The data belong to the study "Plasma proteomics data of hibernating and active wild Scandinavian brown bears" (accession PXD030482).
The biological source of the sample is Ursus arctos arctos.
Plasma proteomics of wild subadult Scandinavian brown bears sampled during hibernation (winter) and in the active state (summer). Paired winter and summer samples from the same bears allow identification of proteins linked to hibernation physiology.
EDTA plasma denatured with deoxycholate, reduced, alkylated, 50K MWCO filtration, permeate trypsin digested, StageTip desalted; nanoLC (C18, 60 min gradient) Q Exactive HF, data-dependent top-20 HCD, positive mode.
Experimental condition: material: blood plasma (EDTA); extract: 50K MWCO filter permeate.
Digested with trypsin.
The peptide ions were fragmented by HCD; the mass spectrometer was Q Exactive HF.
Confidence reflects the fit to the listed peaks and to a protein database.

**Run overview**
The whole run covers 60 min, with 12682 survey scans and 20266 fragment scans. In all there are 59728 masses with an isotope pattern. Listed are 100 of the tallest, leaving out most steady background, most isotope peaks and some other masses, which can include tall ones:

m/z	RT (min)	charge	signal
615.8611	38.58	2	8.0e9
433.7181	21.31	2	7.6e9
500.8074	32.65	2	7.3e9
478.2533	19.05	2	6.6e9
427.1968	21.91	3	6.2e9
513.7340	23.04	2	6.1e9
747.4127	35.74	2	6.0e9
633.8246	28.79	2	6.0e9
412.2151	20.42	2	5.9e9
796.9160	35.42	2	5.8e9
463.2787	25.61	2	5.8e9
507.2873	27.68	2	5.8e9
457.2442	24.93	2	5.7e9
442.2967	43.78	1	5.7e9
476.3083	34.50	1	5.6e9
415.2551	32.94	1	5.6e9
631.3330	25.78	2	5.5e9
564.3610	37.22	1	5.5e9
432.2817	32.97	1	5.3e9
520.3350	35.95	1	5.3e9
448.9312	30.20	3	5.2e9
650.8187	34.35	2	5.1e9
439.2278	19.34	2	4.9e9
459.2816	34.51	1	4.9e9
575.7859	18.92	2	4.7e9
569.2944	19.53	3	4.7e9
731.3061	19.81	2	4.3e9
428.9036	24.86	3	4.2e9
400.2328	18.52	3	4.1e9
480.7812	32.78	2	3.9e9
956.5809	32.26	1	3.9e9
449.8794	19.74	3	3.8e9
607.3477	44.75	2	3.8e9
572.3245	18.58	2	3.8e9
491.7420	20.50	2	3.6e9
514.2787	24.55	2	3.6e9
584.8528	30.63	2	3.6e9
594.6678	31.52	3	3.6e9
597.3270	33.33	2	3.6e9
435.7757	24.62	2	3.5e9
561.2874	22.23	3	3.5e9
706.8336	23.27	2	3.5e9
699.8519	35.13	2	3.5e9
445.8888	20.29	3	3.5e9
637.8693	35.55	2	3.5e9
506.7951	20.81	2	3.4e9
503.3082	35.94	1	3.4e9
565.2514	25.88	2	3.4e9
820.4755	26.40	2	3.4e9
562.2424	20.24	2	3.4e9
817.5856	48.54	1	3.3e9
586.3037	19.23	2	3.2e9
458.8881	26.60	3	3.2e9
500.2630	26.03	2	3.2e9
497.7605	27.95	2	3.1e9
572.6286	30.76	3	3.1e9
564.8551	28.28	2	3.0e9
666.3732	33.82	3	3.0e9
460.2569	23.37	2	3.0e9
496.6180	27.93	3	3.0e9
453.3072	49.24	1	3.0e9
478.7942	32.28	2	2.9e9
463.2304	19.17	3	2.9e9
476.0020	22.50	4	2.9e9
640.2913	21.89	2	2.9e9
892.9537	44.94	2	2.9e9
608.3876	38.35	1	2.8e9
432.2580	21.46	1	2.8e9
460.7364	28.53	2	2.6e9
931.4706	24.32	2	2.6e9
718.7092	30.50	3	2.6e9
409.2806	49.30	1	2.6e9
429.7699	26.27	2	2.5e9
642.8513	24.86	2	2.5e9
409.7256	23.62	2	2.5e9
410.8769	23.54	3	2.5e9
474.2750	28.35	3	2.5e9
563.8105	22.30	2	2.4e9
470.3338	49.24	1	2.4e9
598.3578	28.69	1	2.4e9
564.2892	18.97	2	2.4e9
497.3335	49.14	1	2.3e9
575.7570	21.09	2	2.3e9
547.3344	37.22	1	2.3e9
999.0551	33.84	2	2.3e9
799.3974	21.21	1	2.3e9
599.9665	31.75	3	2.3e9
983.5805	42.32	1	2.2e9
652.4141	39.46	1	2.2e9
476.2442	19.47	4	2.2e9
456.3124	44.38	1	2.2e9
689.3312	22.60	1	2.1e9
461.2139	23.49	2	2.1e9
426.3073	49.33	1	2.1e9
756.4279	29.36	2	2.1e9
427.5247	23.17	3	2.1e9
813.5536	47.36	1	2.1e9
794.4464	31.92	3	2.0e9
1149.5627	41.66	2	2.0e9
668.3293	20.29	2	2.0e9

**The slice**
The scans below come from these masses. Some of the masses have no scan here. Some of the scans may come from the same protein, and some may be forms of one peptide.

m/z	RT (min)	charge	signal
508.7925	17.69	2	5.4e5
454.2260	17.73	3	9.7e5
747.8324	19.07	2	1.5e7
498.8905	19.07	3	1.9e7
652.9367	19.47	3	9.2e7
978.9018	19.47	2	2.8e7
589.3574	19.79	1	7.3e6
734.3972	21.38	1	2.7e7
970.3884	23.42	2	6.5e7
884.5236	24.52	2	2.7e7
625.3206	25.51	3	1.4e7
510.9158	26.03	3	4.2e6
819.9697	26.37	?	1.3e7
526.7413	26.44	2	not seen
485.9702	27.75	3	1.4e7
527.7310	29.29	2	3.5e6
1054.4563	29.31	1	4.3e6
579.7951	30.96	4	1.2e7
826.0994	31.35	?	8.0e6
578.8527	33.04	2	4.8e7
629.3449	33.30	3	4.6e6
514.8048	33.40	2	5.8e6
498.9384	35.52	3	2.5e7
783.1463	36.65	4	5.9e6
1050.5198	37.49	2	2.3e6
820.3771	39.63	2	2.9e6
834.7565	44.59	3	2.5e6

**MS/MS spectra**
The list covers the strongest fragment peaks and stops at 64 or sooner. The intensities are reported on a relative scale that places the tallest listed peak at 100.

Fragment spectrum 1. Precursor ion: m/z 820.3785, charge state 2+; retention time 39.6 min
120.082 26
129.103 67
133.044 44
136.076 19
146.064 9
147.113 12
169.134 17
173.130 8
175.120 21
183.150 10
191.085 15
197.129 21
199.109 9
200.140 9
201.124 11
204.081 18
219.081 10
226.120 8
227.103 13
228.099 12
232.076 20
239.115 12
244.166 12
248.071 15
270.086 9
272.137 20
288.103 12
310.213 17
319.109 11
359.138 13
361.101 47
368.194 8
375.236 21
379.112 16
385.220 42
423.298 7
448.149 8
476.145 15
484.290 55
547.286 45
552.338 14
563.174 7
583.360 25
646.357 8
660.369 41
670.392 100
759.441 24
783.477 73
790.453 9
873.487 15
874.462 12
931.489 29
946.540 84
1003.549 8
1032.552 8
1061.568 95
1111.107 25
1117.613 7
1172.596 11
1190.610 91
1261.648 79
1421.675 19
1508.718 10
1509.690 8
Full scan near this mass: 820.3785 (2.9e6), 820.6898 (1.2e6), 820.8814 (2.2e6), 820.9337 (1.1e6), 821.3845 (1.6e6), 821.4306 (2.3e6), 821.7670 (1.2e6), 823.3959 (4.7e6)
Match: MSC(cam)AEDYLSVVLN(-nh3)R (confidence 0.75)
Fragment annotation:
120.082 26 <?>
129.103 67 <?>
133.044 44 <immonium C(cam)>
136.076 19 <immonium Y>
146.064 9 <?>
147.113 12 <?>
169.134 17 <?>
173.130 8 <LS-28 internal>
175.120 21 <y1>
183.150 10 <?>
191.085 15 <a2>
197.129 21 <?>
199.109 9 <?>
200.140 9 <?>
201.124 11 <LS internal>
204.081 18 <C(cam)A-28 internal>
219.081 10 <b2>
226.120 8 <?>
227.103 13 <?>
228.099 12 <?>
232.076 20 <C(cam)A internal>
239.115 12 <?>
244.166 12 <?>
248.071 15 <SC(cam) internal>
270.086 9 <?>
272.137 20 <y2>
288.103 12 <?>
310.213 17 <?>
319.109 11 <SC(cam)A internal>
359.138 13 <?>
361.101 47 <b3-18>
368.194 8 <y3-17>
375.236 21 <?>
379.112 16 <b3>
385.220 42 <y3>
423.298 7 <?>
448.149 8 <SC(cam)AE internal>
476.145 15 <C(cam)AED internal>
484.290 55 <y4>
547.286 45 <?>
552.338 14 <?>
563.174 7 <?>
583.360 25 <y5>
646.357 8 <?>
660.369 41 <?>
670.392 100 <y6>
759.441 24 <?>
783.477 73 <y7>
790.453 9 <?>
873.487 15 <?>
874.462 12 <?>
931.489 29 <?>
946.540 84 <y8>
1003.549 8 <?>
1032.552 8 <?>
1061.568 95 <y9>
1111.107 25 <?>
1117.613 7 <?>
1172.596 11 <y10-18>
1190.610 91 <y10>
1261.648 79 <y11>
1421.675 19 <y12>
1508.718 10 <y13>
1509.690 8 <?>

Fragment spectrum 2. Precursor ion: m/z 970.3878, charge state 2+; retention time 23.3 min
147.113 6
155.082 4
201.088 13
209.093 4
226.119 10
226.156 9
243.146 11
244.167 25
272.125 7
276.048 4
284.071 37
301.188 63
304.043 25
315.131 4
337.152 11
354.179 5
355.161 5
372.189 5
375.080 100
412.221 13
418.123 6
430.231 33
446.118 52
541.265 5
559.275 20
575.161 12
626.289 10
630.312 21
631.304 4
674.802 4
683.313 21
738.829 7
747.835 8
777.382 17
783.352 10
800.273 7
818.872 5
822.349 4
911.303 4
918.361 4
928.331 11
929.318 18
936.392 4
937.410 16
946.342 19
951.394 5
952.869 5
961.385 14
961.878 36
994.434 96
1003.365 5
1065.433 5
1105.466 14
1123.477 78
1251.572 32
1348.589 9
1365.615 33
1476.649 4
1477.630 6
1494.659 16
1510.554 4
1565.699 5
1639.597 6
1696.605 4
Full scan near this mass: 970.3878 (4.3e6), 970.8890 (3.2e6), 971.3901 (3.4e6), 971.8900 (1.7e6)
Match: unidentified

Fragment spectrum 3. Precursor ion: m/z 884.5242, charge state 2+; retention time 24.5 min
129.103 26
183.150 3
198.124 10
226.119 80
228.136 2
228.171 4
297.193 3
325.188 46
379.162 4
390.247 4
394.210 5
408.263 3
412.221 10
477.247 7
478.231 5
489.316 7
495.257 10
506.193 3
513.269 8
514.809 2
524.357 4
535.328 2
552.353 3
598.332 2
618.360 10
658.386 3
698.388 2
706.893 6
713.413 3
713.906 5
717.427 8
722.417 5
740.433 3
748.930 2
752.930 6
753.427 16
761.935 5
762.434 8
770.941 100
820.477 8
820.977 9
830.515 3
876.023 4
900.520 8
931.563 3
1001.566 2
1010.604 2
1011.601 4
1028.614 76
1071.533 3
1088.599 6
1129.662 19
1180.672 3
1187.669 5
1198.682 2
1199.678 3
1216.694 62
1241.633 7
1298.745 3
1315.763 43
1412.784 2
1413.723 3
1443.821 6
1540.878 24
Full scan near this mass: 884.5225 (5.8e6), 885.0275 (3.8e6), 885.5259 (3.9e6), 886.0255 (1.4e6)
Match: KVPQVSTPTLVEVSRK (confidence 0.99)
Fragment annotation:
129.103 26 <y1-18>
183.150 3 <?>
198.124 10 <PQ-28 internal>
226.119 80 <PQ internal>
228.136 2 <QV internal>
228.171 4 <b2>
297.193 3 <?>
325.188 46 <VPQ internal>
379.162 4 <?>
390.247 4 <y3>
394.210 5 <?>
408.263 3 <?>
412.221 10 <PQVS internal>
477.247 7 <?>
478.231 5 <?>
489.316 7 <y4>
495.257 10 <?>
506.193 3 <?>
513.269 8 <PQVST internal>
514.809 2 <y9^2>
524.357 4 <a5>
535.328 2 <b5-17>
552.353 3 <b5>
598.332 2 <?>
618.360 10 <y5>
658.386 3 <y12^2>
698.388 2 <?>
706.893 6 <?>
713.413 3 <y13-18^2>
713.906 5 <y13-17^2>
717.427 8 <y6>
722.417 5 <y13^2>
740.433 3 <b7>
748.930 2 <?>
752.930 6 <?>
753.427 16 <?>
761.935 5 <y14-18^2>
762.434 8 <y14-17^2>
770.941 100 <y14^2>
820.477 8 <y15^2>
820.977 9 <y15^2 13C>
830.515 3 <y7>
876.023 4 <?>
900.520 8 <?>
931.563 3 <y8>
1001.566 2 <?>
1010.604 2 <y9-18>
1011.601 4 <?>
1028.614 76 <y9>
1071.533 3 <?>
1088.599 6 <?>
1129.662 19 <y10>
1180.672 3 <?>
1187.669 5 <?>
1198.682 2 <y11-18>
1199.678 3 <y11-17>
1216.694 62 <y11>
1241.633 7 <?>
1298.745 3 <y12-17>
1315.763 43 <y12>
1412.784 2 <?>
1413.723 3 <?>
1443.821 6 <y13>
1540.878 24 <y14>

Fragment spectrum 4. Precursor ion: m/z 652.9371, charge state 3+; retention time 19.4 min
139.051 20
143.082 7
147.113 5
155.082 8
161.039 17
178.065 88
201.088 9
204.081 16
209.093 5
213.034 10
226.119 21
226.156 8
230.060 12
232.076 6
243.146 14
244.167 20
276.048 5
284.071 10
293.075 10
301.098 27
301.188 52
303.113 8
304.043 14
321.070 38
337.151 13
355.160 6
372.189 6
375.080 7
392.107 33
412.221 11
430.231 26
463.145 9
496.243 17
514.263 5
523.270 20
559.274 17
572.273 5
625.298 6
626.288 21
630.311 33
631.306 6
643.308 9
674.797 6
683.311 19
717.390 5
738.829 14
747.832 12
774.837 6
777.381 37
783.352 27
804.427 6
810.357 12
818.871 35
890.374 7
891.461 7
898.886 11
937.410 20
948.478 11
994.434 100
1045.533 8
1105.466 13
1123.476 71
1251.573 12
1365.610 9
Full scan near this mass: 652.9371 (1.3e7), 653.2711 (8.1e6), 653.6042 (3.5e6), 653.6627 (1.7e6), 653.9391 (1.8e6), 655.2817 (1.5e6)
Match: C(cam)C(cam)AAENKEGC(cam)FAEEGPK (confidence 0.99)
Fragment annotation:
139.051 20 <?>
143.082 7 <AA internal>
147.113 5 <y1>
155.082 8 <GP internal>
161.039 17 <?>
178.065 88 <?>
201.088 9 <AE internal>
204.081 16 <C(cam)A-28 internal>
209.093 5 <?>
213.034 10 <?>
226.119 21 <?>
226.156 8 <y2-18>
230.060 12 <?>
232.076 6 <C(cam)A internal>
243.146 14 <NK internal>
244.167 20 <y2>
276.048 5 <?>
284.071 10 <?>
293.075 10 <a2>
301.098 27 <?>
301.188 52 <y3>
303.113 8 <C(cam)AA internal>
304.043 14 <?>
321.070 38 <b2>
337.151 13 <?>
355.160 6 <?>
372.189 6 <ENK internal>
375.080 7 <?>
392.107 33 <b3>
412.221 11 <y4-18>
430.231 26 <y4>
463.145 9 <b4>
496.243 17 <?>
514.263 5 <?>
523.270 20 <?>
559.274 17 <y5>
572.273 5 <?>
625.298 6 <?>
626.288 21 <y11^2>
630.311 33 <y6>
631.306 6 <?>
643.308 9 <?>
674.797 6 <y12-17^2>
683.311 19 <y12^2>
717.390 5 <?>
738.829 14 <y13-18^2>
747.832 12 <y13^2>
774.837 6 <y14-17^2>
777.381 37 <y7>
783.352 27 <y14^2>
804.427 6 <?>
810.357 12 <y15-17^2>
818.871 35 <y15^2>
890.374 7 <y16-17^2>
891.461 7 <?>
898.886 11 <y16^2>
937.410 20 <y8>
948.478 11 <?>
994.434 100 <y9>
1045.533 8 <?>
1105.466 13 <y10-18>
1123.476 71 <y10>
1251.573 12 <y11>
1365.610 9 <y12>

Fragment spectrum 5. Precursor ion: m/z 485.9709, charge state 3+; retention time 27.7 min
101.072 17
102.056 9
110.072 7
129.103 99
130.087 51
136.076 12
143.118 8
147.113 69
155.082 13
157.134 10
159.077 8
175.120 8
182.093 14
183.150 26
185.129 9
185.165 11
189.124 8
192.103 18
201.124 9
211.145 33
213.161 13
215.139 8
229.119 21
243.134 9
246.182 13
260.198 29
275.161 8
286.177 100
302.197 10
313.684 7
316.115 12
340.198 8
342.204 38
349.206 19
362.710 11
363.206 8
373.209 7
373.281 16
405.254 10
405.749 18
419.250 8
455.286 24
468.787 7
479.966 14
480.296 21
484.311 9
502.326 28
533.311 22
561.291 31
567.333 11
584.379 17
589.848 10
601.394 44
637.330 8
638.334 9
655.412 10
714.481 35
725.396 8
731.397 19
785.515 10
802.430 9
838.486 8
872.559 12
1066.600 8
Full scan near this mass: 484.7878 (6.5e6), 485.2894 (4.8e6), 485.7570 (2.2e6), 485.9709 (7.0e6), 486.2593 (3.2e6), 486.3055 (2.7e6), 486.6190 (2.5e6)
Match: QAKKQSALVELLK (confidence 0.99)
Fragment annotation:
101.072 17 <a1>
102.056 9 <immonium E>
110.072 7 <?>
129.103 99 <y1-18>
130.087 51 <y1-17>
136.076 12 <?>
143.118 8 <?>
147.113 69 <y1>
155.082 13 <?>
157.134 10 <AL-28 internal>
159.077 8 <SA internal>
175.120 8 <?>
182.093 14 <b2-18>
183.150 26 <?>
185.129 9 <AL internal>
185.165 11 <LV-28 internal>
189.124 8 <?>
192.103 18 <?>
201.124 9 <VE-28 internal>
211.145 33 <?>
213.161 13 <LV internal>
215.139 8 <EL-28 internal>
229.119 21 <VE internal>
243.134 9 <EL internal>
246.182 13 <?>
260.198 29 <y2>
275.161 8 <?>
286.177 100 <?>
302.197 10 <?>
313.684 7 <?>
316.115 12 <?>
340.198 8 <?>
342.204 38 <LVE internal>
349.206 19 <?>
362.710 11 <b7-18^2>
363.206 8 <b7-17^2>
373.209 7 <?>
373.281 16 <y3>
405.254 10 <?>
405.749 18 <?>
419.250 8 <b8-18^2>
455.286 24 <LVEL internal>
468.787 7 <b9-18^2>
479.966 14 <prec-18^3>
480.296 21 <prec-17^3>
484.311 9 <y4-18>
502.326 28 <y4>
533.311 22 <b10-18^2>
561.291 31 <?>
567.333 11 <b5-17>
584.379 17 <?>
589.848 10 <b11-18^2>
601.394 44 <y5>
637.330 8 <?>
638.334 9 <?>
655.412 10 <y12-18^2>
714.481 35 <y6>
725.396 8 <b7-17>
731.397 19 <?>
785.515 10 <y7>
802.430 9 <?>
838.486 8 <b8-17>
872.559 12 <y8>
1066.600 8 <b10-17>

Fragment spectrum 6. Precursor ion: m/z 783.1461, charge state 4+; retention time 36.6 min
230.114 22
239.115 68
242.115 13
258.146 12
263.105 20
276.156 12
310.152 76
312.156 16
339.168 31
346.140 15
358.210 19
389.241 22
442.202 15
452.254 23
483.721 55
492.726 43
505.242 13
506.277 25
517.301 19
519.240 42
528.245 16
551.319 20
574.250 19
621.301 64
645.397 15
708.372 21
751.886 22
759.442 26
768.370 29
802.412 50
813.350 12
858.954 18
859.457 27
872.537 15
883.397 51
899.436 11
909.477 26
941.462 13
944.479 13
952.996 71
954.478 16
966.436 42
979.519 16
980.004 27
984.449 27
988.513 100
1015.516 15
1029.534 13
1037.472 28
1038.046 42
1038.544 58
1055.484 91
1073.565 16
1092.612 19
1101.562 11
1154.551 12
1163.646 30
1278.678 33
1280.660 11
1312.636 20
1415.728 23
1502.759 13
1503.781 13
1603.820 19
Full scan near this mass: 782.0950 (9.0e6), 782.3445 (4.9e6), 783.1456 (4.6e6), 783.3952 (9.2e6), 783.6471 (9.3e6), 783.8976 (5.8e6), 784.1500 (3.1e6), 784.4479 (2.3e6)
Match: no reliable match

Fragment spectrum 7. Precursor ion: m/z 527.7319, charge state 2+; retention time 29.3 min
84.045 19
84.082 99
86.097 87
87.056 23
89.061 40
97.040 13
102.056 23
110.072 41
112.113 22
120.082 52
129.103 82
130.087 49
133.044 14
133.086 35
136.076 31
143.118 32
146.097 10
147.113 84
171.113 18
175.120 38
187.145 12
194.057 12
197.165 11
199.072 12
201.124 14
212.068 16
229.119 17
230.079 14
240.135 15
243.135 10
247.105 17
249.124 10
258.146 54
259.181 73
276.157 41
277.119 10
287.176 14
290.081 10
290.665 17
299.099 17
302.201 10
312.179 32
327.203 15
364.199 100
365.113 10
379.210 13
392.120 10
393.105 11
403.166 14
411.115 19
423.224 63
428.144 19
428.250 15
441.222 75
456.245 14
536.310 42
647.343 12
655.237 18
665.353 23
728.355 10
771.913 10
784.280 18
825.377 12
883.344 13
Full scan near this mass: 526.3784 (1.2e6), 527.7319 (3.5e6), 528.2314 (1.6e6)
Match: (fo)-SNC(cam)ELFEK (confidence 0.85)
Fragment annotation:
84.045 19 <immonium E-18>
84.082 99 <immonium K-17>
86.097 87 <immonium L/I>
87.056 23 <immonium N>
89.061 40 <?>
97.040 13 <?>
102.056 23 <immonium E>
110.072 41 <?>
112.113 22 <?>
120.082 52 <immonium F>
129.103 82 <y1-18>
130.087 49 <y1-17>
133.044 14 <immonium C(cam)>
133.086 35 <?>
136.076 31 <?>
143.118 32 <?>
146.097 10 <?>
147.113 84 <y1>
171.113 18 <?>
175.120 38 <?>
187.145 12 <?>
194.057 12 <?>
197.165 11 <?>
199.072 12 <?>
201.124 14 <?>
212.068 16 <b2-18>
229.119 17 <?>
230.079 14 <b2>
240.135 15 <?>
243.135 10 <?>
247.105 17 <?>
249.124 10 <?>
258.146 54 <y2-18>
259.181 73 <?>
276.157 41 <y2>
277.119 10 <?>
287.176 14 <?>
290.081 10 <?>
290.665 17 <?>
299.099 17 <?>
302.201 10 <?>
312.179 32 <?>
327.203 15 <?>
364.199 100 <?>
365.113 10 <?>
379.210 13 <?>
392.120 10 <?>
393.105 11 <?>
403.166 14 <C(cam)EL internal>
411.115 19 <?>
423.224 63 <y3>
428.144 19 <?>
428.250 15 <?>
441.222 75 <?>
456.245 14 <?>
536.310 42 <y4>
647.343 12 <y5-18>
655.237 18 <?>
665.353 23 <y5>
728.355 10 <?>
771.913 10 <?>
784.280 18 <?>
825.377 12 <y6>
883.344 13 <?>

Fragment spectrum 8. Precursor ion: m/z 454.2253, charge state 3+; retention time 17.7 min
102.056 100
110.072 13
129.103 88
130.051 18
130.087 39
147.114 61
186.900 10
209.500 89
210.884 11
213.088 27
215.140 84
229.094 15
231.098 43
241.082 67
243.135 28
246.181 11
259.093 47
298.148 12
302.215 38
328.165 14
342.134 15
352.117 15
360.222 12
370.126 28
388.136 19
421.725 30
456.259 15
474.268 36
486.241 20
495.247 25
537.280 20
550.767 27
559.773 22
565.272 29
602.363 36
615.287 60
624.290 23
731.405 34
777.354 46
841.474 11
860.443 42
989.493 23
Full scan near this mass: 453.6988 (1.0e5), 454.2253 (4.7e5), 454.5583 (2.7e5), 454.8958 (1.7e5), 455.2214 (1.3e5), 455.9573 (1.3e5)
Match: LEEEEEKNNVK (confidence 0.99)
Fragment annotation:
102.056 100 <immonium E>
110.072 13 <?>
129.103 88 <y1-18>
130.051 18 <?>
130.087 39 <y1-17>
147.114 61 <y1>
186.900 10 <?>
209.500 89 <?>
210.884 11 <?>
213.088 27 <?>
215.140 84 <a2>
229.094 15 <NN internal>
231.098 43 <EE-28 internal>
241.082 67 <EE-18 internal>
243.135 28 <b2>
246.181 11 <y2>
259.093 47 <EE internal>
298.148 12 <?>
302.215 38 <?>
328.165 14 <?>
342.134 15 <?>
352.117 15 <?>
360.222 12 <y3>
370.126 28 <EEE-18 internal>
388.136 19 <EEE internal>
421.725 30 <y7-18^2>
456.259 15 <y4-18>
474.268 36 <y4>
486.241 20 <y8-18^2>
495.247 25 <y8^2>
537.280 20 <?>
550.767 27 <y9-18^2>
559.773 22 <y9^2>
565.272 29 <?>
602.363 36 <y5>
615.287 60 <y10-18^2>
624.290 23 <y10^2>
731.405 34 <y6>
777.354 46 <?>
841.474 11 <?>
860.443 42 <y7>
989.493 23 <y8>

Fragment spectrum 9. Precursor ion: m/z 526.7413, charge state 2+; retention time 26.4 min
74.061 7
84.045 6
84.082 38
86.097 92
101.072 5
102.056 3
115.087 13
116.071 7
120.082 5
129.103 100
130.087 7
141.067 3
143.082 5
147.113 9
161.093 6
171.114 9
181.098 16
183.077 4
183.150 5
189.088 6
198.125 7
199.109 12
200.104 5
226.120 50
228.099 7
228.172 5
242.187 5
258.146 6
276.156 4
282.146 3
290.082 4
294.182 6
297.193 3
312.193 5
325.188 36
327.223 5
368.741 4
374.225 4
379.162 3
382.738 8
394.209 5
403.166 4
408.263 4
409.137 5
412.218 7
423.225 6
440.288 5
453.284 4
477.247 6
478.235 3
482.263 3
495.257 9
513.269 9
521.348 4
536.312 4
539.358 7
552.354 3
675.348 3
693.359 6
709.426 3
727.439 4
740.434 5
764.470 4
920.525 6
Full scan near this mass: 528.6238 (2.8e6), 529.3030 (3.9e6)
Compared with scan 7, the neutral mass is about 1.98 Da lighter. Recurring here: scan 7's y1, y2, y3 and y4. Shifted by that mass: that scan's b2 to 228.099.
Match: (+26)-SNC(cam)ELFEK (confidence 0.75)
Fragment annotation:
74.061 7 <?>
84.045 6 <immonium E-18>
84.082 38 <immonium K-17>
86.097 92 <immonium L/I>
101.072 5 <?>
102.056 3 <immonium E>
115.087 13 <?>
116.071 7 <?>
120.082 5 <immonium F>
129.103 100 <y1-18>
130.087 7 <y1-17>
141.067 3 <?>
143.082 5 <?>
147.113 9 <y1>
161.093 6 <?>
171.114 9 <?>
181.098 16 <?>
183.077 4 <?>
183.150 5 <?>
189.088 6 <?>
198.125 7 <?>
199.109 12 <?>
200.104 5 <a2>
226.120 50 <?>
228.099 7 <b2>
228.172 5 <?>
242.187 5 <?>
258.146 6 <y2-18>
276.156 4 <y2>
282.146 3 <?>
290.082 4 <?>
294.182 6 <?>
297.193 3 <?>
312.193 5 <?>
325.188 36 <?>
327.223 5 <?>
368.741 4 <?>
374.225 4 <?>
379.162 3 <?>
382.738 8 <?>
394.209 5 <?>
403.166 4 <C(cam)EL internal>
408.263 4 <?>
409.137 5 <?>
412.218 7 <?>
423.225 6 <y3>
440.288 5 <?>
453.284 4 <?>
477.247 6 <?>
478.235 3 <?>
482.263 3 <?>
495.257 9 <?>
513.269 9 <?>
521.348 4 <?>
536.312 4 <y4>
539.358 7 <?>
552.354 3 <?>
675.348 3 <?>
693.359 6 <?>
709.426 3 <?>
727.439 4 <?>
740.434 5 <?>
764.470 4 <?>
920.525 6 <?>

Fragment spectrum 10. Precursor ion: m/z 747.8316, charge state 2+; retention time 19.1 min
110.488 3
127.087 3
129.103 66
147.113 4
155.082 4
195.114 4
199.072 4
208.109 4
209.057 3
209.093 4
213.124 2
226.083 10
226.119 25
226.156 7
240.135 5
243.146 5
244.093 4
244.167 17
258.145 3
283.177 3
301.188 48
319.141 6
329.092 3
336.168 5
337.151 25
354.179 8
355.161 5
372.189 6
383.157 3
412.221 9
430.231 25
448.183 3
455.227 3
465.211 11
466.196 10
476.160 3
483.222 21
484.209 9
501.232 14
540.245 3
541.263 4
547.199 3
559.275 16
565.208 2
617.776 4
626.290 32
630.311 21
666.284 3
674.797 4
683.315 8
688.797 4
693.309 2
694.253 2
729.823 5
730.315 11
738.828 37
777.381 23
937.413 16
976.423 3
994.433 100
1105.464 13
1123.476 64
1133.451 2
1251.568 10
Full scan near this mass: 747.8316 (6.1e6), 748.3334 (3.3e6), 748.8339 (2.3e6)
Relative to scan 4, the neutral mass is about 462.14 Da lighter. Shared peaks include that scan's y6, y7, y8, y9, y10, y11, y11^2 and y12^2.
Match: ENKEGC(cam)FAEEGPK (confidence 0.99)
Fragment annotation:
110.488 3 <?>
127.087 3 <GP-28 internal>
129.103 66 <y1-18>
147.113 4 <y1>
155.082 4 <GP internal>
195.114 4 <?>
199.072 4 <?>
208.109 4 <?>
209.057 3 <?>
209.093 4 <?>
213.124 2 <?>
226.083 10 <b2-18>
226.119 25 <?>
226.156 7 <y2-18>
240.135 5 <KE-18 internal>
243.146 5 <NK internal>
244.093 4 <b2>
244.167 17 <y2>
258.145 3 <KE internal>
283.177 3 <y3-18>
301.188 48 <y3>
319.141 6 <?>
329.092 3 <?>
336.168 5 <?>
337.151 25 <?>
354.179 8 <b3-18>
355.161 5 <b3-17>
372.189 6 <b3>
383.157 3 <?>
412.221 9 <y4-18>
430.231 25 <y4>
448.183 3 <?>
455.227 3 <?>
465.211 11 <?>
466.196 10 <?>
476.160 3 <?>
483.222 21 <b4-18>
484.209 9 <b4-17>
501.232 14 <b4>
540.245 3 <b5-18>
541.263 4 <y5-18>
547.199 3 <?>
559.275 16 <y5>
565.208 2 <?>
617.776 4 <y11-17^2>
626.290 32 <y11^2>
630.311 21 <y6>
666.284 3 <?>
674.797 4 <y12-17^2>
683.315 8 <y12^2>
688.797 4 <?>
693.309 2 <?>
694.253 2 <?>
729.823 5 <?>
730.315 11 <?>
738.828 37 <prec-18^2>
777.381 23 <y7>
937.413 16 <y8>
976.423 3 <y9-18>
994.433 100 <y9>
1105.464 13 <y10-18>
1123.476 64 <y10>
1133.451 2 <?>
1251.568 10 <y11>

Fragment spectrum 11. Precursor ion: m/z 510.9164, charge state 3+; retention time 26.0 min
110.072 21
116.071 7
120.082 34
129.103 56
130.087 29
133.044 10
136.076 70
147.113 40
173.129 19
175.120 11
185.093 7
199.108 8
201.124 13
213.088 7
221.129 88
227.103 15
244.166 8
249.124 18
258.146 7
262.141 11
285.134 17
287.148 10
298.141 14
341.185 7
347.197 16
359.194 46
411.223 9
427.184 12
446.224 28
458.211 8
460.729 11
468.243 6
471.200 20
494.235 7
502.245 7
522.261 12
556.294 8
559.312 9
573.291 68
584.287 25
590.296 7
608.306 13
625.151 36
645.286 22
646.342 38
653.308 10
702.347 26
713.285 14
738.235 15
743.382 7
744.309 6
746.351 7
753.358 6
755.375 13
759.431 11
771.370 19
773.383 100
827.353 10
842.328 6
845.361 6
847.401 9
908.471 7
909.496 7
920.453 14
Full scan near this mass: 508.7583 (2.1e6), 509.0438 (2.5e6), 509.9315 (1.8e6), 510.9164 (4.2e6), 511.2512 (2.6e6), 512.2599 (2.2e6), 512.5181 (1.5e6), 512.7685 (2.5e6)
Match: FHADLC(cam)TLPEAEK (confidence 0.99)
Fragment annotation:
110.072 21 <immonium H>
116.071 7 <?>
120.082 34 <immonium F>
129.103 56 <y1-18>
130.087 29 <y1-17>
133.044 10 <immonium C(cam)>
136.076 70 <?>
147.113 40 <y1>
173.129 19 <?>
175.120 11 <?>
185.093 7 <?>
199.108 8 <?>
201.124 13 <?>
213.088 7 <?>
221.129 88 <?>
227.103 15 <?>
244.166 8 <?>
249.124 18 <?>
258.146 7 <y2-18>
262.141 11 <?>
285.134 17 <b2>
287.148 10 <y5^2>
298.141 14 <PEA internal>
341.185 7 <?>
347.197 16 <y3>
359.194 46 <?>
411.223 9 <LPEA internal>
427.184 12 <PEAE internal>
446.224 28 <?>
458.211 8 <?>
460.729 11 <?>
468.243 6 <?>
471.200 20 <b4>
494.235 7 <?>
502.245 7 <?>
522.261 12 <y9-17^2>
556.294 8 <?>
559.312 9 <?>
573.291 68 <y5>
584.287 25 <b5>
590.296 7 <?>
608.306 13 <?>
625.151 36 <?>
645.286 22 <?>
646.342 38 <?>
653.308 10 <?>
702.347 26 <?>
713.285 14 <?>
738.235 15 <?>
743.382 7 <?>
744.309 6 <b6>
746.351 7 <?>
753.358 6 <?>
755.375 13 <?>
759.431 11 <?>
771.370 19 <?>
773.383 100 <?>
827.353 10 <b7-18>
842.328 6 <?>
845.361 6 <b7>
847.401 9 <?>
908.471 7 <?>
909.496 7 <?>
920.453 14 <?>

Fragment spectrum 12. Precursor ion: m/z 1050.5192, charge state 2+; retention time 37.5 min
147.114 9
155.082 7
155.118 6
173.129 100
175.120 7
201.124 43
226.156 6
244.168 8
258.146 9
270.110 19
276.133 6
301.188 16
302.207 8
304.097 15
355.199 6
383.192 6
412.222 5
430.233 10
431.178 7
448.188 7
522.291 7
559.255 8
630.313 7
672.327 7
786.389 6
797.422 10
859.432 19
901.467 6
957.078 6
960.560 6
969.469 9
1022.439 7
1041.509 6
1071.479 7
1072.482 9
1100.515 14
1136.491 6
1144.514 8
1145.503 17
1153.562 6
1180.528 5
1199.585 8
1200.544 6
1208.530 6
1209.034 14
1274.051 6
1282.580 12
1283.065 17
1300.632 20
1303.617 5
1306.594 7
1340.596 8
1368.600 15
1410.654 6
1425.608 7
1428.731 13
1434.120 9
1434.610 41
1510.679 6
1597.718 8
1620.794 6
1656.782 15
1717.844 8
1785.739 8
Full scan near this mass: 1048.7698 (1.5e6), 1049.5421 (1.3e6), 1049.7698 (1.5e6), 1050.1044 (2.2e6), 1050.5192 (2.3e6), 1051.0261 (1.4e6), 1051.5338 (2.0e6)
Match: unidentified

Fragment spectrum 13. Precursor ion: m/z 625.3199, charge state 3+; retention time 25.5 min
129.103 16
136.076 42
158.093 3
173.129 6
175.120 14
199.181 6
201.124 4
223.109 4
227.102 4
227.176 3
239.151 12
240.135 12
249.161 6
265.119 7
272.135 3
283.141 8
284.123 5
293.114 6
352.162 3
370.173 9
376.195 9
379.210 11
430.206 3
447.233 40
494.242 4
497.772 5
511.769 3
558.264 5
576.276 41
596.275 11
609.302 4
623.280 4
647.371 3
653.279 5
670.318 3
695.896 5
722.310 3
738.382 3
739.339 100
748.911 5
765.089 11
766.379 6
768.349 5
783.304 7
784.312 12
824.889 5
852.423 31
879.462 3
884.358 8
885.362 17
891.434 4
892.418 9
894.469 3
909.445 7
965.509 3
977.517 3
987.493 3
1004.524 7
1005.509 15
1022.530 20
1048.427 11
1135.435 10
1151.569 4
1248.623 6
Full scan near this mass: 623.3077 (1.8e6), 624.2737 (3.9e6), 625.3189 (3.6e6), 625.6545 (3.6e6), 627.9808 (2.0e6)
Match: QKPGQSPEGLIYEASNR (confidence 0.75)
Fragment annotation:
129.103 16 <?>
136.076 42 <immonium Y>
158.093 3 <y1-17>
173.129 6 <?>
175.120 14 <y1>
199.181 6 <LI-28 internal>
201.124 4 <?>
223.109 4 <?>
227.102 4 <PE internal>
227.176 3 <LI internal>
239.151 12 <b2-18>
240.135 12 <b2-17>
249.161 6 <?>
265.119 7 <YE-28 internal>
272.135 3 <y2-17>
283.141 8 <PGQ internal>
284.123 5 <PEG internal>
293.114 6 <YE internal>
352.162 3 <?>
370.173 9 <y6^2>
376.195 9 <y3>
379.210 11 <?>
430.206 3 <y4-17>
447.233 40 <y4>
494.242 4 <?>
497.772 5 <?>
511.769 3 <b10^2>
558.264 5 <y5-18>
576.276 41 <y5>
596.275 11 <?>
609.302 4 <b6-17>
623.280 4 <?>
647.371 3 <?>
653.279 5 <?>
670.318 3 <?>
695.896 5 <?>
722.310 3 <y6-17>
738.382 3 <?>
739.339 100 <y6>
748.911 5 <?>
765.089 11 <?>
766.379 6 <?>
768.349 5 <?>
783.304 7 <?>
784.312 12 <?>
824.889 5 <?>
852.423 31 <b8>
879.462 3 <?>
884.358 8 <?>
885.362 17 <?>
891.434 4 <b9-18>
892.418 9 <b9-17>
894.469 3 <?>
909.445 7 <b9>
965.509 3 <y8>
977.517 3 <?>
987.493 3 <?>
1004.524 7 <b10-18>
1005.509 15 <b10-17>
1022.530 20 <b10>
1048.427 11 <?>
1135.435 10 <?>
1151.569 4 <y10>
1248.623 6 <y11>

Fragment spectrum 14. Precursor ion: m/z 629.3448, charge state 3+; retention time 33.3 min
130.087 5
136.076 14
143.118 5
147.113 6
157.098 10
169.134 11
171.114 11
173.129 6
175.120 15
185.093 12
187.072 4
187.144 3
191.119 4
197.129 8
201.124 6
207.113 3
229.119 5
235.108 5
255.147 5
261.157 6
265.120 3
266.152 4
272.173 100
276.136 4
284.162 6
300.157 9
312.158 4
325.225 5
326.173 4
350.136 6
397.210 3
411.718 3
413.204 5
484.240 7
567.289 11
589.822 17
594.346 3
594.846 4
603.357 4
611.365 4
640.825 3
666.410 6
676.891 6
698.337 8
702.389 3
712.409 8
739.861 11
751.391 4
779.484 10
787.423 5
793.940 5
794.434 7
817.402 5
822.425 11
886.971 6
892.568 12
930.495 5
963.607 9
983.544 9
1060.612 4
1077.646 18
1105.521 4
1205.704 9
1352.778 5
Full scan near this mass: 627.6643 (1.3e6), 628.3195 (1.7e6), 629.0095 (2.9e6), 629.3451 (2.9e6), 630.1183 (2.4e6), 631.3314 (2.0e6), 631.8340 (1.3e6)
Match: LGEYAFQNALLVRYTK (confidence 0.99)
Fragment annotation:
130.087 5 <y1-17>
136.076 14 <immonium Y>
143.118 5 <a2>
147.113 6 <y1>
157.098 10 <?>
169.134 11 <?>
171.114 11 <b2>
173.129 6 <?>
175.120 15 <?>
185.093 12 <?>
187.072 4 <?>
187.144 3 <?>
191.119 4 <?>
197.129 8 <?>
201.124 6 <?>
207.113 3 <?>
229.119 5 <?>
235.108 5 <?>
255.147 5 <?>
261.157 6 <?>
265.120 3 <?>
266.152 4 <?>
272.173 100 <?>
276.136 4 <?>
284.162 6 <?>
300.157 9 <b3>
312.158 4 <?>
325.225 5 <?>
326.173 4 <?>
350.136 6 <GEY internal>
397.210 3 <?>
411.718 3 <?>
413.204 5 <?>
484.240 7 <?>
567.289 11 <?>
589.822 17 <?>
594.346 3 <y10-18^2>
594.846 4 <y10-17^2>
603.357 4 <y10^2>
611.365 4 <?>
640.825 3 <?>
666.410 6 <?>
676.891 6 <y11^2>
698.337 8 <?>
702.389 3 <?>
712.409 8 <y12^2>
739.861 11 <?>
751.391 4 <?>
779.484 10 <y6>
787.423 5 <?>
793.940 5 <y13^2>
794.434 7 <?>
817.402 5 <?>
822.425 11 <?>
886.971 6 <y15^2>
892.568 12 <y7>
930.495 5 <?>
963.607 9 <y8>
983.544 9 <?>
1060.612 4 <y9-17>
1077.646 18 <y9>
1105.521 4 <?>
1205.704 9 <y10>
1352.778 5 <y11>

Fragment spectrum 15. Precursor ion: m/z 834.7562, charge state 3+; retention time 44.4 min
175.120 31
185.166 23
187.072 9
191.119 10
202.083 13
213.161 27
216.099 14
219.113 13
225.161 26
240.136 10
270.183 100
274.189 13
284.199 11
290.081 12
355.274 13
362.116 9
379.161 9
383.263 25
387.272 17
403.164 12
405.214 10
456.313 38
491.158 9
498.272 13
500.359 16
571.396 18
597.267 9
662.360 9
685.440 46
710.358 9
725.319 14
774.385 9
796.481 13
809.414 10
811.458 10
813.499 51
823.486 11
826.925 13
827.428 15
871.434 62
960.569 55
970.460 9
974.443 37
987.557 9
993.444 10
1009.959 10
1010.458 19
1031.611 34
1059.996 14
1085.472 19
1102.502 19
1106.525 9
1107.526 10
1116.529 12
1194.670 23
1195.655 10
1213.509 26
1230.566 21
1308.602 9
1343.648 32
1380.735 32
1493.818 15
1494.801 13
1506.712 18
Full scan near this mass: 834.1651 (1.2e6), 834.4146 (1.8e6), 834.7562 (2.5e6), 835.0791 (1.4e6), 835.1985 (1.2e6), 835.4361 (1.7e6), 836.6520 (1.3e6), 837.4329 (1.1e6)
Match: SNC(cam)ELFEKLGEYAFQNALLVR selected as M+1 (confidence 0.99)
Fragment annotation:
175.120 31 <y1>
185.166 23 <?>
187.072 9 <?>
191.119 10 <?>
202.083 13 <b2>
213.161 27 <?>
216.099 14 <?>
219.113 13 <?>
225.161 26 <?>
240.136 10 <?>
270.183 100 <?>
274.189 13 <y2>
284.199 11 <?>
290.081 12 <?>
355.274 13 <?>
362.116 9 <b3>
379.161 9 <?>
383.263 25 <?>
387.272 17 <y3>
403.164 12 <C(cam)EL internal>
405.214 10 <FEK internal>
456.313 38 <?>
491.158 9 <b4>
498.272 13 <?>
500.359 16 <y4>
571.396 18 <y5>
597.267 9 <?>
662.360 9 <y11^2>
685.440 46 <y6>
710.358 9 <?>
725.319 14 <?>
774.385 9 <?>
796.481 13 <?>
809.414 10 <?>
811.458 10 <y14^2>
813.499 51 <y7>
823.486 11 <?>
826.925 13 <?>
827.428 15 <?>
871.434 62 <?>
960.569 55 <y8>
970.460 9 <?>
974.443 37 <?>
987.557 9 <?>
993.444 10 <?>
1009.959 10 <?>
1010.458 19 <?>
1031.611 34 <y9>
1059.996 14 <?>
1085.472 19 <?>
1102.502 19 <?>
1106.525 9 <?>
1107.526 10 <?>
1116.529 12 <?>
1194.670 23 <y10>
1195.655 10 <?>
1213.509 26 <?>
1230.566 21 <?>
1308.602 9 <?>
1343.648 32 <?>
1380.735 32 <y12>
1493.818 15 <y13>
1494.801 13 <?>
1506.712 18 <?>

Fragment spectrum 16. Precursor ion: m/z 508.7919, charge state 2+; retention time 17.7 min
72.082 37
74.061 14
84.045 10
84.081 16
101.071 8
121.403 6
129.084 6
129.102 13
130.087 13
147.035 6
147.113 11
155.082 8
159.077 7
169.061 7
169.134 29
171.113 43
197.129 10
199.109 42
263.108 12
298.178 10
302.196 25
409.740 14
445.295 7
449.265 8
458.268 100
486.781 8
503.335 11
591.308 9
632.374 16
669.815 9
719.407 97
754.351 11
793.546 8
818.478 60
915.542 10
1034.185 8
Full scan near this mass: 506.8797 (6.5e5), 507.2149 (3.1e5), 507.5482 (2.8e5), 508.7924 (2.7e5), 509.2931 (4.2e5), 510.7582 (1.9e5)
Match: TPVSERVTK (confidence 0.99)
Fragment annotation:
72.082 37 <immonium V>
74.061 14 <a1>
84.045 10 <immonium E-18>
84.081 16 <immonium K-17>
101.071 8 <?>
121.403 6 <?>
129.084 6 <?>
129.102 13 <y1-18>
130.087 13 <y1-17>
147.035 6 <?>
147.113 11 <y1>
155.082 8 <?>
159.077 7 <?>
169.061 7 <?>
169.134 29 <PV-28 internal>
171.113 43 <a2>
197.129 10 <PV internal>
199.109 42 <b2>
263.108 12 <?>
298.178 10 <b3>
302.196 25 <?>
409.740 14 <y7^2>
445.295 7 <?>
449.265 8 <y8-18^2>
458.268 100 <y8^2>
486.781 8 <?>
503.335 11 <y4>
591.308 9 <?>
632.374 16 <y5>
669.815 9 <?>
719.407 97 <y6>
754.351 11 <?>
793.546 8 <?>
818.478 60 <y7>
915.542 10 <y8>
1034.185 8 <?>

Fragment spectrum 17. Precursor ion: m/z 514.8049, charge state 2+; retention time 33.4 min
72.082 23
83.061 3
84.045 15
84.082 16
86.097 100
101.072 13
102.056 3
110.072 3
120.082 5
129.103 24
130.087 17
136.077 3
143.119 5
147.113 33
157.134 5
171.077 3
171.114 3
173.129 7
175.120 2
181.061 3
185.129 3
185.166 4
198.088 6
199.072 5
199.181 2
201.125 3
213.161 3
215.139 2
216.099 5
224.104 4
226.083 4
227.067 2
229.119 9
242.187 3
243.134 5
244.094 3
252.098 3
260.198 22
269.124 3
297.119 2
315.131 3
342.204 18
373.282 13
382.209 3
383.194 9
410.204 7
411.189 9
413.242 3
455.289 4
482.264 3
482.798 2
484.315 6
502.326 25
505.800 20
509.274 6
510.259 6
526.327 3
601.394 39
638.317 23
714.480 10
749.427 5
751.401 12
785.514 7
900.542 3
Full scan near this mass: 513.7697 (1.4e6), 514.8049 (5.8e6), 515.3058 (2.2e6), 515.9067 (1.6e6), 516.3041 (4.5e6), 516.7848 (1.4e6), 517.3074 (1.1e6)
Relative to scan 5, the neutral mass is about 427.30 Da lighter. The peaks in common include that scan's y1, y2, y3, y4, y5, y6 and y7.
Match: QS(fo)ALVELLK (confidence 0.90)
Fragment annotation:
72.082 23 <immonium V>
83.061 3 <?>
84.045 15 <immonium E-18>
84.082 16 <immonium K-17>
86.097 100 <immonium L/I>
101.072 13 <a1>
102.056 3 <immonium E>
110.072 3 <?>
120.082 5 <?>
129.103 24 <y1-18>
130.087 17 <y1-17>
136.077 3 <?>
143.119 5 <?>
147.113 33 <y1>
157.134 5 <AL-28 internal>
171.077 3 <?>
171.114 3 <?>
173.129 7 <?>
175.120 2 <?>
181.061 3 <?>
185.129 3 <AL internal>
185.166 4 <LV-28 internal>
198.088 6 <?>
199.072 5 <?>
199.181 2 <?>
201.125 3 <VE-28 internal>
213.161 3 <LV internal>
215.139 2 <EL-28 internal>
216.099 5 <a2>
224.104 4 <?>
226.083 4 <b2-18>
227.067 2 <b2-17>
229.119 9 <VE internal>
242.187 3 <y2-18>
243.134 5 <EL internal>
244.094 3 <b2>
252.098 3 <?>
260.198 22 <y2>
269.124 3 <?>
297.119 2 <b3-18>
315.131 3 <b3>
342.204 18 <LVE internal>
373.282 13 <y3>
382.209 3 <?>
383.194 9 <?>
410.204 7 <b4-18>
411.189 9 <b4-17>
413.242 3 <ALVE internal>
455.289 4 <LVEL internal>
482.264 3 <?>
482.798 2 <?>
484.315 6 <y4-18>
502.326 25 <y4>
505.800 20 <prec-18^2>
509.274 6 <b5-18>
510.259 6 <b5-17>
526.327 3 <?>
601.394 39 <y5>
638.317 23 <b6-18>
714.480 10 <y6>
749.427 5 <?>
751.401 12 <b7-18>
785.514 7 <y7>
900.542 3 <y8>

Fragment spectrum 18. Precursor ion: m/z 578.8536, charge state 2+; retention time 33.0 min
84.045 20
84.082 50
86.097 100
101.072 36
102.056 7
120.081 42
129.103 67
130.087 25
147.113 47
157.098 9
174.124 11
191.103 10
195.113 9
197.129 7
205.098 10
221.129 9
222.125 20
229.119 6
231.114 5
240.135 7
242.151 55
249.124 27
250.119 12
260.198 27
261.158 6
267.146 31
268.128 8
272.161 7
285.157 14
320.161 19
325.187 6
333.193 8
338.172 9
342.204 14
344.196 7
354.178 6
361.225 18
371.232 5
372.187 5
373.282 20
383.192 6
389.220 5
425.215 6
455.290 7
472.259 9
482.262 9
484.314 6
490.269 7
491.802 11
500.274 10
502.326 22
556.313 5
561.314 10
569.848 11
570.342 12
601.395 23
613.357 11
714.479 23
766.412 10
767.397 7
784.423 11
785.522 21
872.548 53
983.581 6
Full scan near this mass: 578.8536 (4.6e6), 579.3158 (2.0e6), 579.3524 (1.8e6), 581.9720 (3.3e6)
Relative to scan 17, the neutral mass is about 128.10 Da heavier. Shared peaks include scan 17's y1, y2, y3, y4, y5, y6 and y7. Shifted by that mass: that scan's b2 to 372.187 (b3 here).
Match: (fo)-KQSALVELLK (confidence 0.85)
Fragment annotation:
84.045 20 <immonium E-18>
84.082 50 <immonium K-17>
86.097 100 <immonium L/I>
101.072 36 <immonium Q>
102.056 7 <immonium E>
120.081 42 <?>
129.103 67 <a1>
130.087 25 <y1-17>
147.113 47 <y1>
157.098 9 <b1>
174.124 11 <?>
191.103 10 <?>
195.113 9 <?>
197.129 7 <?>
205.098 10 <?>
221.129 9 <?>
222.125 20 <?>
229.119 6 <VE internal>
231.114 5 <?>
240.135 7 <?>
242.151 55 <?>
249.124 27 <?>
250.119 12 <?>
260.198 27 <y2>
261.158 6 <?>
267.146 31 <b2-18>
268.128 8 <b2-17>
272.161 7 <SAL internal>
285.157 14 <b2>
320.161 19 <?>
325.187 6 <?>
333.193 8 <?>
338.172 9 <?>
342.204 14 <LVE internal>
344.196 7 <a3>
354.178 6 <b3-18>
361.225 18 <?>
371.232 5 <SALV internal>
372.187 5 <b3>
373.282 20 <y3>
383.192 6 <?>
389.220 5 <?>
425.215 6 <b4-18>
455.290 7 <LVEL internal>
472.259 9 <?>
482.262 9 <?>
484.314 6 <y4-18>
490.269 7 <?>
491.802 11 <y9-18^2>
500.274 10 <?>
502.326 22 <y4>
556.313 5 <b5>
561.314 10 <?>
569.848 11 <prec-18^2>
570.342 12 <prec-17^2>
601.395 23 <y5>
613.357 11 <?>
714.479 23 <y6>
766.412 10 <b7-18>
767.397 7 <b7-17>
784.423 11 <b7>
785.522 21 <y7>
872.548 53 <y8>
983.581 6 <y9-17>

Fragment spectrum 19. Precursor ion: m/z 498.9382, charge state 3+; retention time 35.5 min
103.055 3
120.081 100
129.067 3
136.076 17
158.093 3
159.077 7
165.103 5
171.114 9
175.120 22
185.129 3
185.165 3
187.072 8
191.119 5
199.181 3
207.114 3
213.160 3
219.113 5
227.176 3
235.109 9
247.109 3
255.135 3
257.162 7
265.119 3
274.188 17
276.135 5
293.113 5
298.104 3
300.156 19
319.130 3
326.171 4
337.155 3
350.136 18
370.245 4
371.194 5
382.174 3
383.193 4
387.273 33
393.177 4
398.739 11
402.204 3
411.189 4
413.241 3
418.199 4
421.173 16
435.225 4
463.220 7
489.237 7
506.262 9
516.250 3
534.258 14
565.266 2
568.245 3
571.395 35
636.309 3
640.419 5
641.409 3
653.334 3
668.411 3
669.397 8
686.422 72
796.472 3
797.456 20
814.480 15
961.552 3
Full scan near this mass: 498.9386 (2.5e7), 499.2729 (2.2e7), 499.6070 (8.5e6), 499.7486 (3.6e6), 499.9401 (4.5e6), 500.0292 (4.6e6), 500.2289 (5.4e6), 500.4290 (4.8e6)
Compared with scan 14, this peptide measures about 391.22 Da lighter. The peaks in common include scan 14's b2 and b3. Moved by the same mass: scan 14's y9 to 686.422 (y6 here), y10 to 814.480 (y7 here), y11 to 961.552 (y8 here).
Match: LGEYAFQN(deam)ALLVR (confidence 0.99)
Fragment annotation:
103.055 3 <?>
120.081 100 <immonium F>
129.067 3 <?>
136.076 17 <immonium Y>
158.093 3 <y1-17>
159.077 7 <GE-28 internal>
165.103 5 <?>
171.114 9 <b2>
175.120 22 <y1>
185.129 3 <AL internal>
185.165 3 <LV-28 internal>
187.072 8 <GE internal>
191.119 5 <AF-28 internal>
199.181 3 <LL-28 internal>
207.114 3 <YA-28 internal>
213.160 3 <LV internal>
219.113 5 <AF internal>
227.176 3 <LL internal>
235.109 9 <YA internal>
247.109 3 <?>
255.135 3 <?>
257.162 7 <y2-17>
265.119 3 <EY-28 internal>
274.188 17 <y2>
276.135 5 <FQ internal>
293.113 5 <EY internal>
298.104 3 <?>
300.156 19 <b3>
319.130 3 <?>
326.171 4 <?>
337.155 3 <?>
350.136 18 <GEY internal>
370.245 4 <y3-17>
371.194 5 <?>
382.174 3 <?>
383.193 4 <?>
387.273 33 <y3>
393.177 4 <?>
398.739 11 <?>
402.204 3 <?>
411.189 4 <?>
413.241 3 <N(deam)ALL internal>
418.199 4 <?>
421.173 16 <GEYA internal>
435.225 4 <a4>
463.220 7 <b4>
489.237 7 <?>
506.262 9 <a5>
516.250 3 <b5-18>
534.258 14 <b5>
565.266 2 <?>
568.245 3 <?>
571.395 35 <y5>
636.309 3 <?>
640.419 5 <?>
641.409 3 <?>
653.334 3 <?>
668.411 3 <?>
669.397 8 <y6-17>
686.422 72 <y6>
796.472 3 <?>
797.456 20 <y7-17>
814.480 15 <y7>
961.552 3 <y8>

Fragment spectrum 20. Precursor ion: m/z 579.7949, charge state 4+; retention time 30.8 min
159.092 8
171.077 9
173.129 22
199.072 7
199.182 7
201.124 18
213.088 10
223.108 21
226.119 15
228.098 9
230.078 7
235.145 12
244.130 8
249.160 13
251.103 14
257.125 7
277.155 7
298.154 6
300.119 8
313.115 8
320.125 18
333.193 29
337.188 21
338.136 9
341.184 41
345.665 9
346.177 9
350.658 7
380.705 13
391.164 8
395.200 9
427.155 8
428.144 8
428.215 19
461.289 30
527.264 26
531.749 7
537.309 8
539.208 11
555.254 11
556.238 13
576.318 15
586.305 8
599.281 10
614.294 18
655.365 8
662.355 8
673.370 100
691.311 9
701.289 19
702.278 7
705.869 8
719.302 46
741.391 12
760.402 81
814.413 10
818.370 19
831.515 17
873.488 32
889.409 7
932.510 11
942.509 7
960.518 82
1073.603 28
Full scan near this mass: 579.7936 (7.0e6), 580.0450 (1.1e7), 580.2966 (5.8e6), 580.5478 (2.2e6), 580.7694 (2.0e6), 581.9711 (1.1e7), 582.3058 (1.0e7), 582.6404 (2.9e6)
Match: QSNNKYVASSYLSLSPDKWK selected as M+1 (confidence 0.90)
Fragment annotation:
159.092 8 <immonium W>
171.077 9 <?>
173.129 22 <LS-28 internal>
199.072 7 <b2-17>
199.182 7 <?>
201.124 18 <LS internal>
213.088 10 <PD internal>
223.108 21 <SY-28 internal>
226.119 15 <?>
228.098 9 <?>
230.078 7 <?>
235.145 12 <?>
244.130 8 <DK internal>
249.160 13 <YL-28 internal>
251.103 14 <SY internal>
257.125 7 <?>
277.155 7 <YL internal>
298.154 6 <?>
300.119 8 <SPD internal>
313.115 8 <b3-17>
320.125 18 <SSY-18 internal>
333.193 29 <y2>
337.188 21 <y5^2>
338.136 9 <SSY internal>
341.184 41 <PDK internal>
345.665 9 <?>
346.177 9 <?>
350.658 7 <?>
380.705 13 <y6^2>
391.164 8 <?>
395.200 9 <?>
427.155 8 <b4-17>
428.144 8 <?>
428.215 19 <SPDK internal>
461.289 30 <y3>
527.264 26 <PDKW internal>
531.749 7 <b10-17^2>
537.309 8 <y9^2>
539.208 11 <?>
555.254 11 <b5-17>
556.238 13 <?>
576.318 15 <y4>
586.305 8 <?>
599.281 10 <?>
614.294 18 <?>
655.365 8 <y5-18>
662.355 8 <y11^2>
673.370 100 <y5>
691.311 9 <?>
701.289 19 <?>
702.278 7 <?>
705.869 8 <y12^2>
719.302 46 <?>
741.391 12 <y13^2>
760.402 81 <y6>
814.413 10 <?>
818.370 19 <?>
831.515 17 <?>
873.488 32 <y7>
889.409 7 <?>
932.510 11 <?>
942.509 7 <y8-18>
960.518 82 <y8>
1073.603 28 <y9>

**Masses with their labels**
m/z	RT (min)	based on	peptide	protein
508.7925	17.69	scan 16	TPVSERVTK	ALB
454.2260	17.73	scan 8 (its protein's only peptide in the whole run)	LEEEEEKNNVK	SPINK5 (rests on one peptide)
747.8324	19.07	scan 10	ENKEGC(cam)FAEEGPK	ALB
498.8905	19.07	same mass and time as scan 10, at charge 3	ENKEGC(cam)FAEEGPK	ALB
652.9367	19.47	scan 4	C(cam)C(cam)AAENKEGC(cam)FAEEGPK	ALB
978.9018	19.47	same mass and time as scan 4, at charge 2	C(cam)C(cam)AAENKEGC(cam)FAEEGPK	ALB
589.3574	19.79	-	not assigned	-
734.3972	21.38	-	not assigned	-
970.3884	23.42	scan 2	not assigned	-
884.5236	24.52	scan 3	KVPQVSTPTLVEVSRK	ALB
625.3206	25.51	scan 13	QKPGQSPEGLIYEASNR (uncertain)	-
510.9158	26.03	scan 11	FHADLC(cam)TLPEAEK	ALB
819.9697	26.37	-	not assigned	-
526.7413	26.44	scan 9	(+26)-SNC(cam)ELFEK (uncertain)	ALB, if the peptide is right
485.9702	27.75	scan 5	QAKKQSALVELLK	ALB
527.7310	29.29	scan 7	(fo)-SNC(cam)ELFEK	ALB
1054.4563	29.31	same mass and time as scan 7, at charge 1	(fo)-SNC(cam)ELFEK	ALB
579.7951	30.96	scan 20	QSNNKYVASSYLSLSPDKWK selected as M+1	a variant or close relative of Ig-like domain-containing protein (A0A452QAK1)
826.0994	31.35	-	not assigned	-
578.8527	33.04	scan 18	(fo)-KQSALVELLK	ALB
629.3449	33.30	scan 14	LGEYAFQNALLVRYTK	ALB
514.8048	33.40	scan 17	QS(fo)ALVELLK	ALB
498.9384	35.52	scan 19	LGEYAFQN(deam)ALLVR	ALB
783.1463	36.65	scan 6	not assigned	-
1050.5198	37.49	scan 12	not assigned	-
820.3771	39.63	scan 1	MSC(cam)AEDYLSVVLN(-nh3)R (uncertain)	ALB, if the peptide is right
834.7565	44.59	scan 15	SNC(cam)ELFEKLGEYAFQNALLVR selected as M+1	ALB

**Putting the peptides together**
- Scans 3, 4, 5, 7, 10, 11, 14, 15, 16, 17, 18 and 19: 12 peptides of Albumin (ALB, A0A384C9B0, Ursus maritimus). These scans cover residues 414-453, 491-499, 533-558 and 582-598 of its 608 residues. Scans 1 and 9 may belong here too.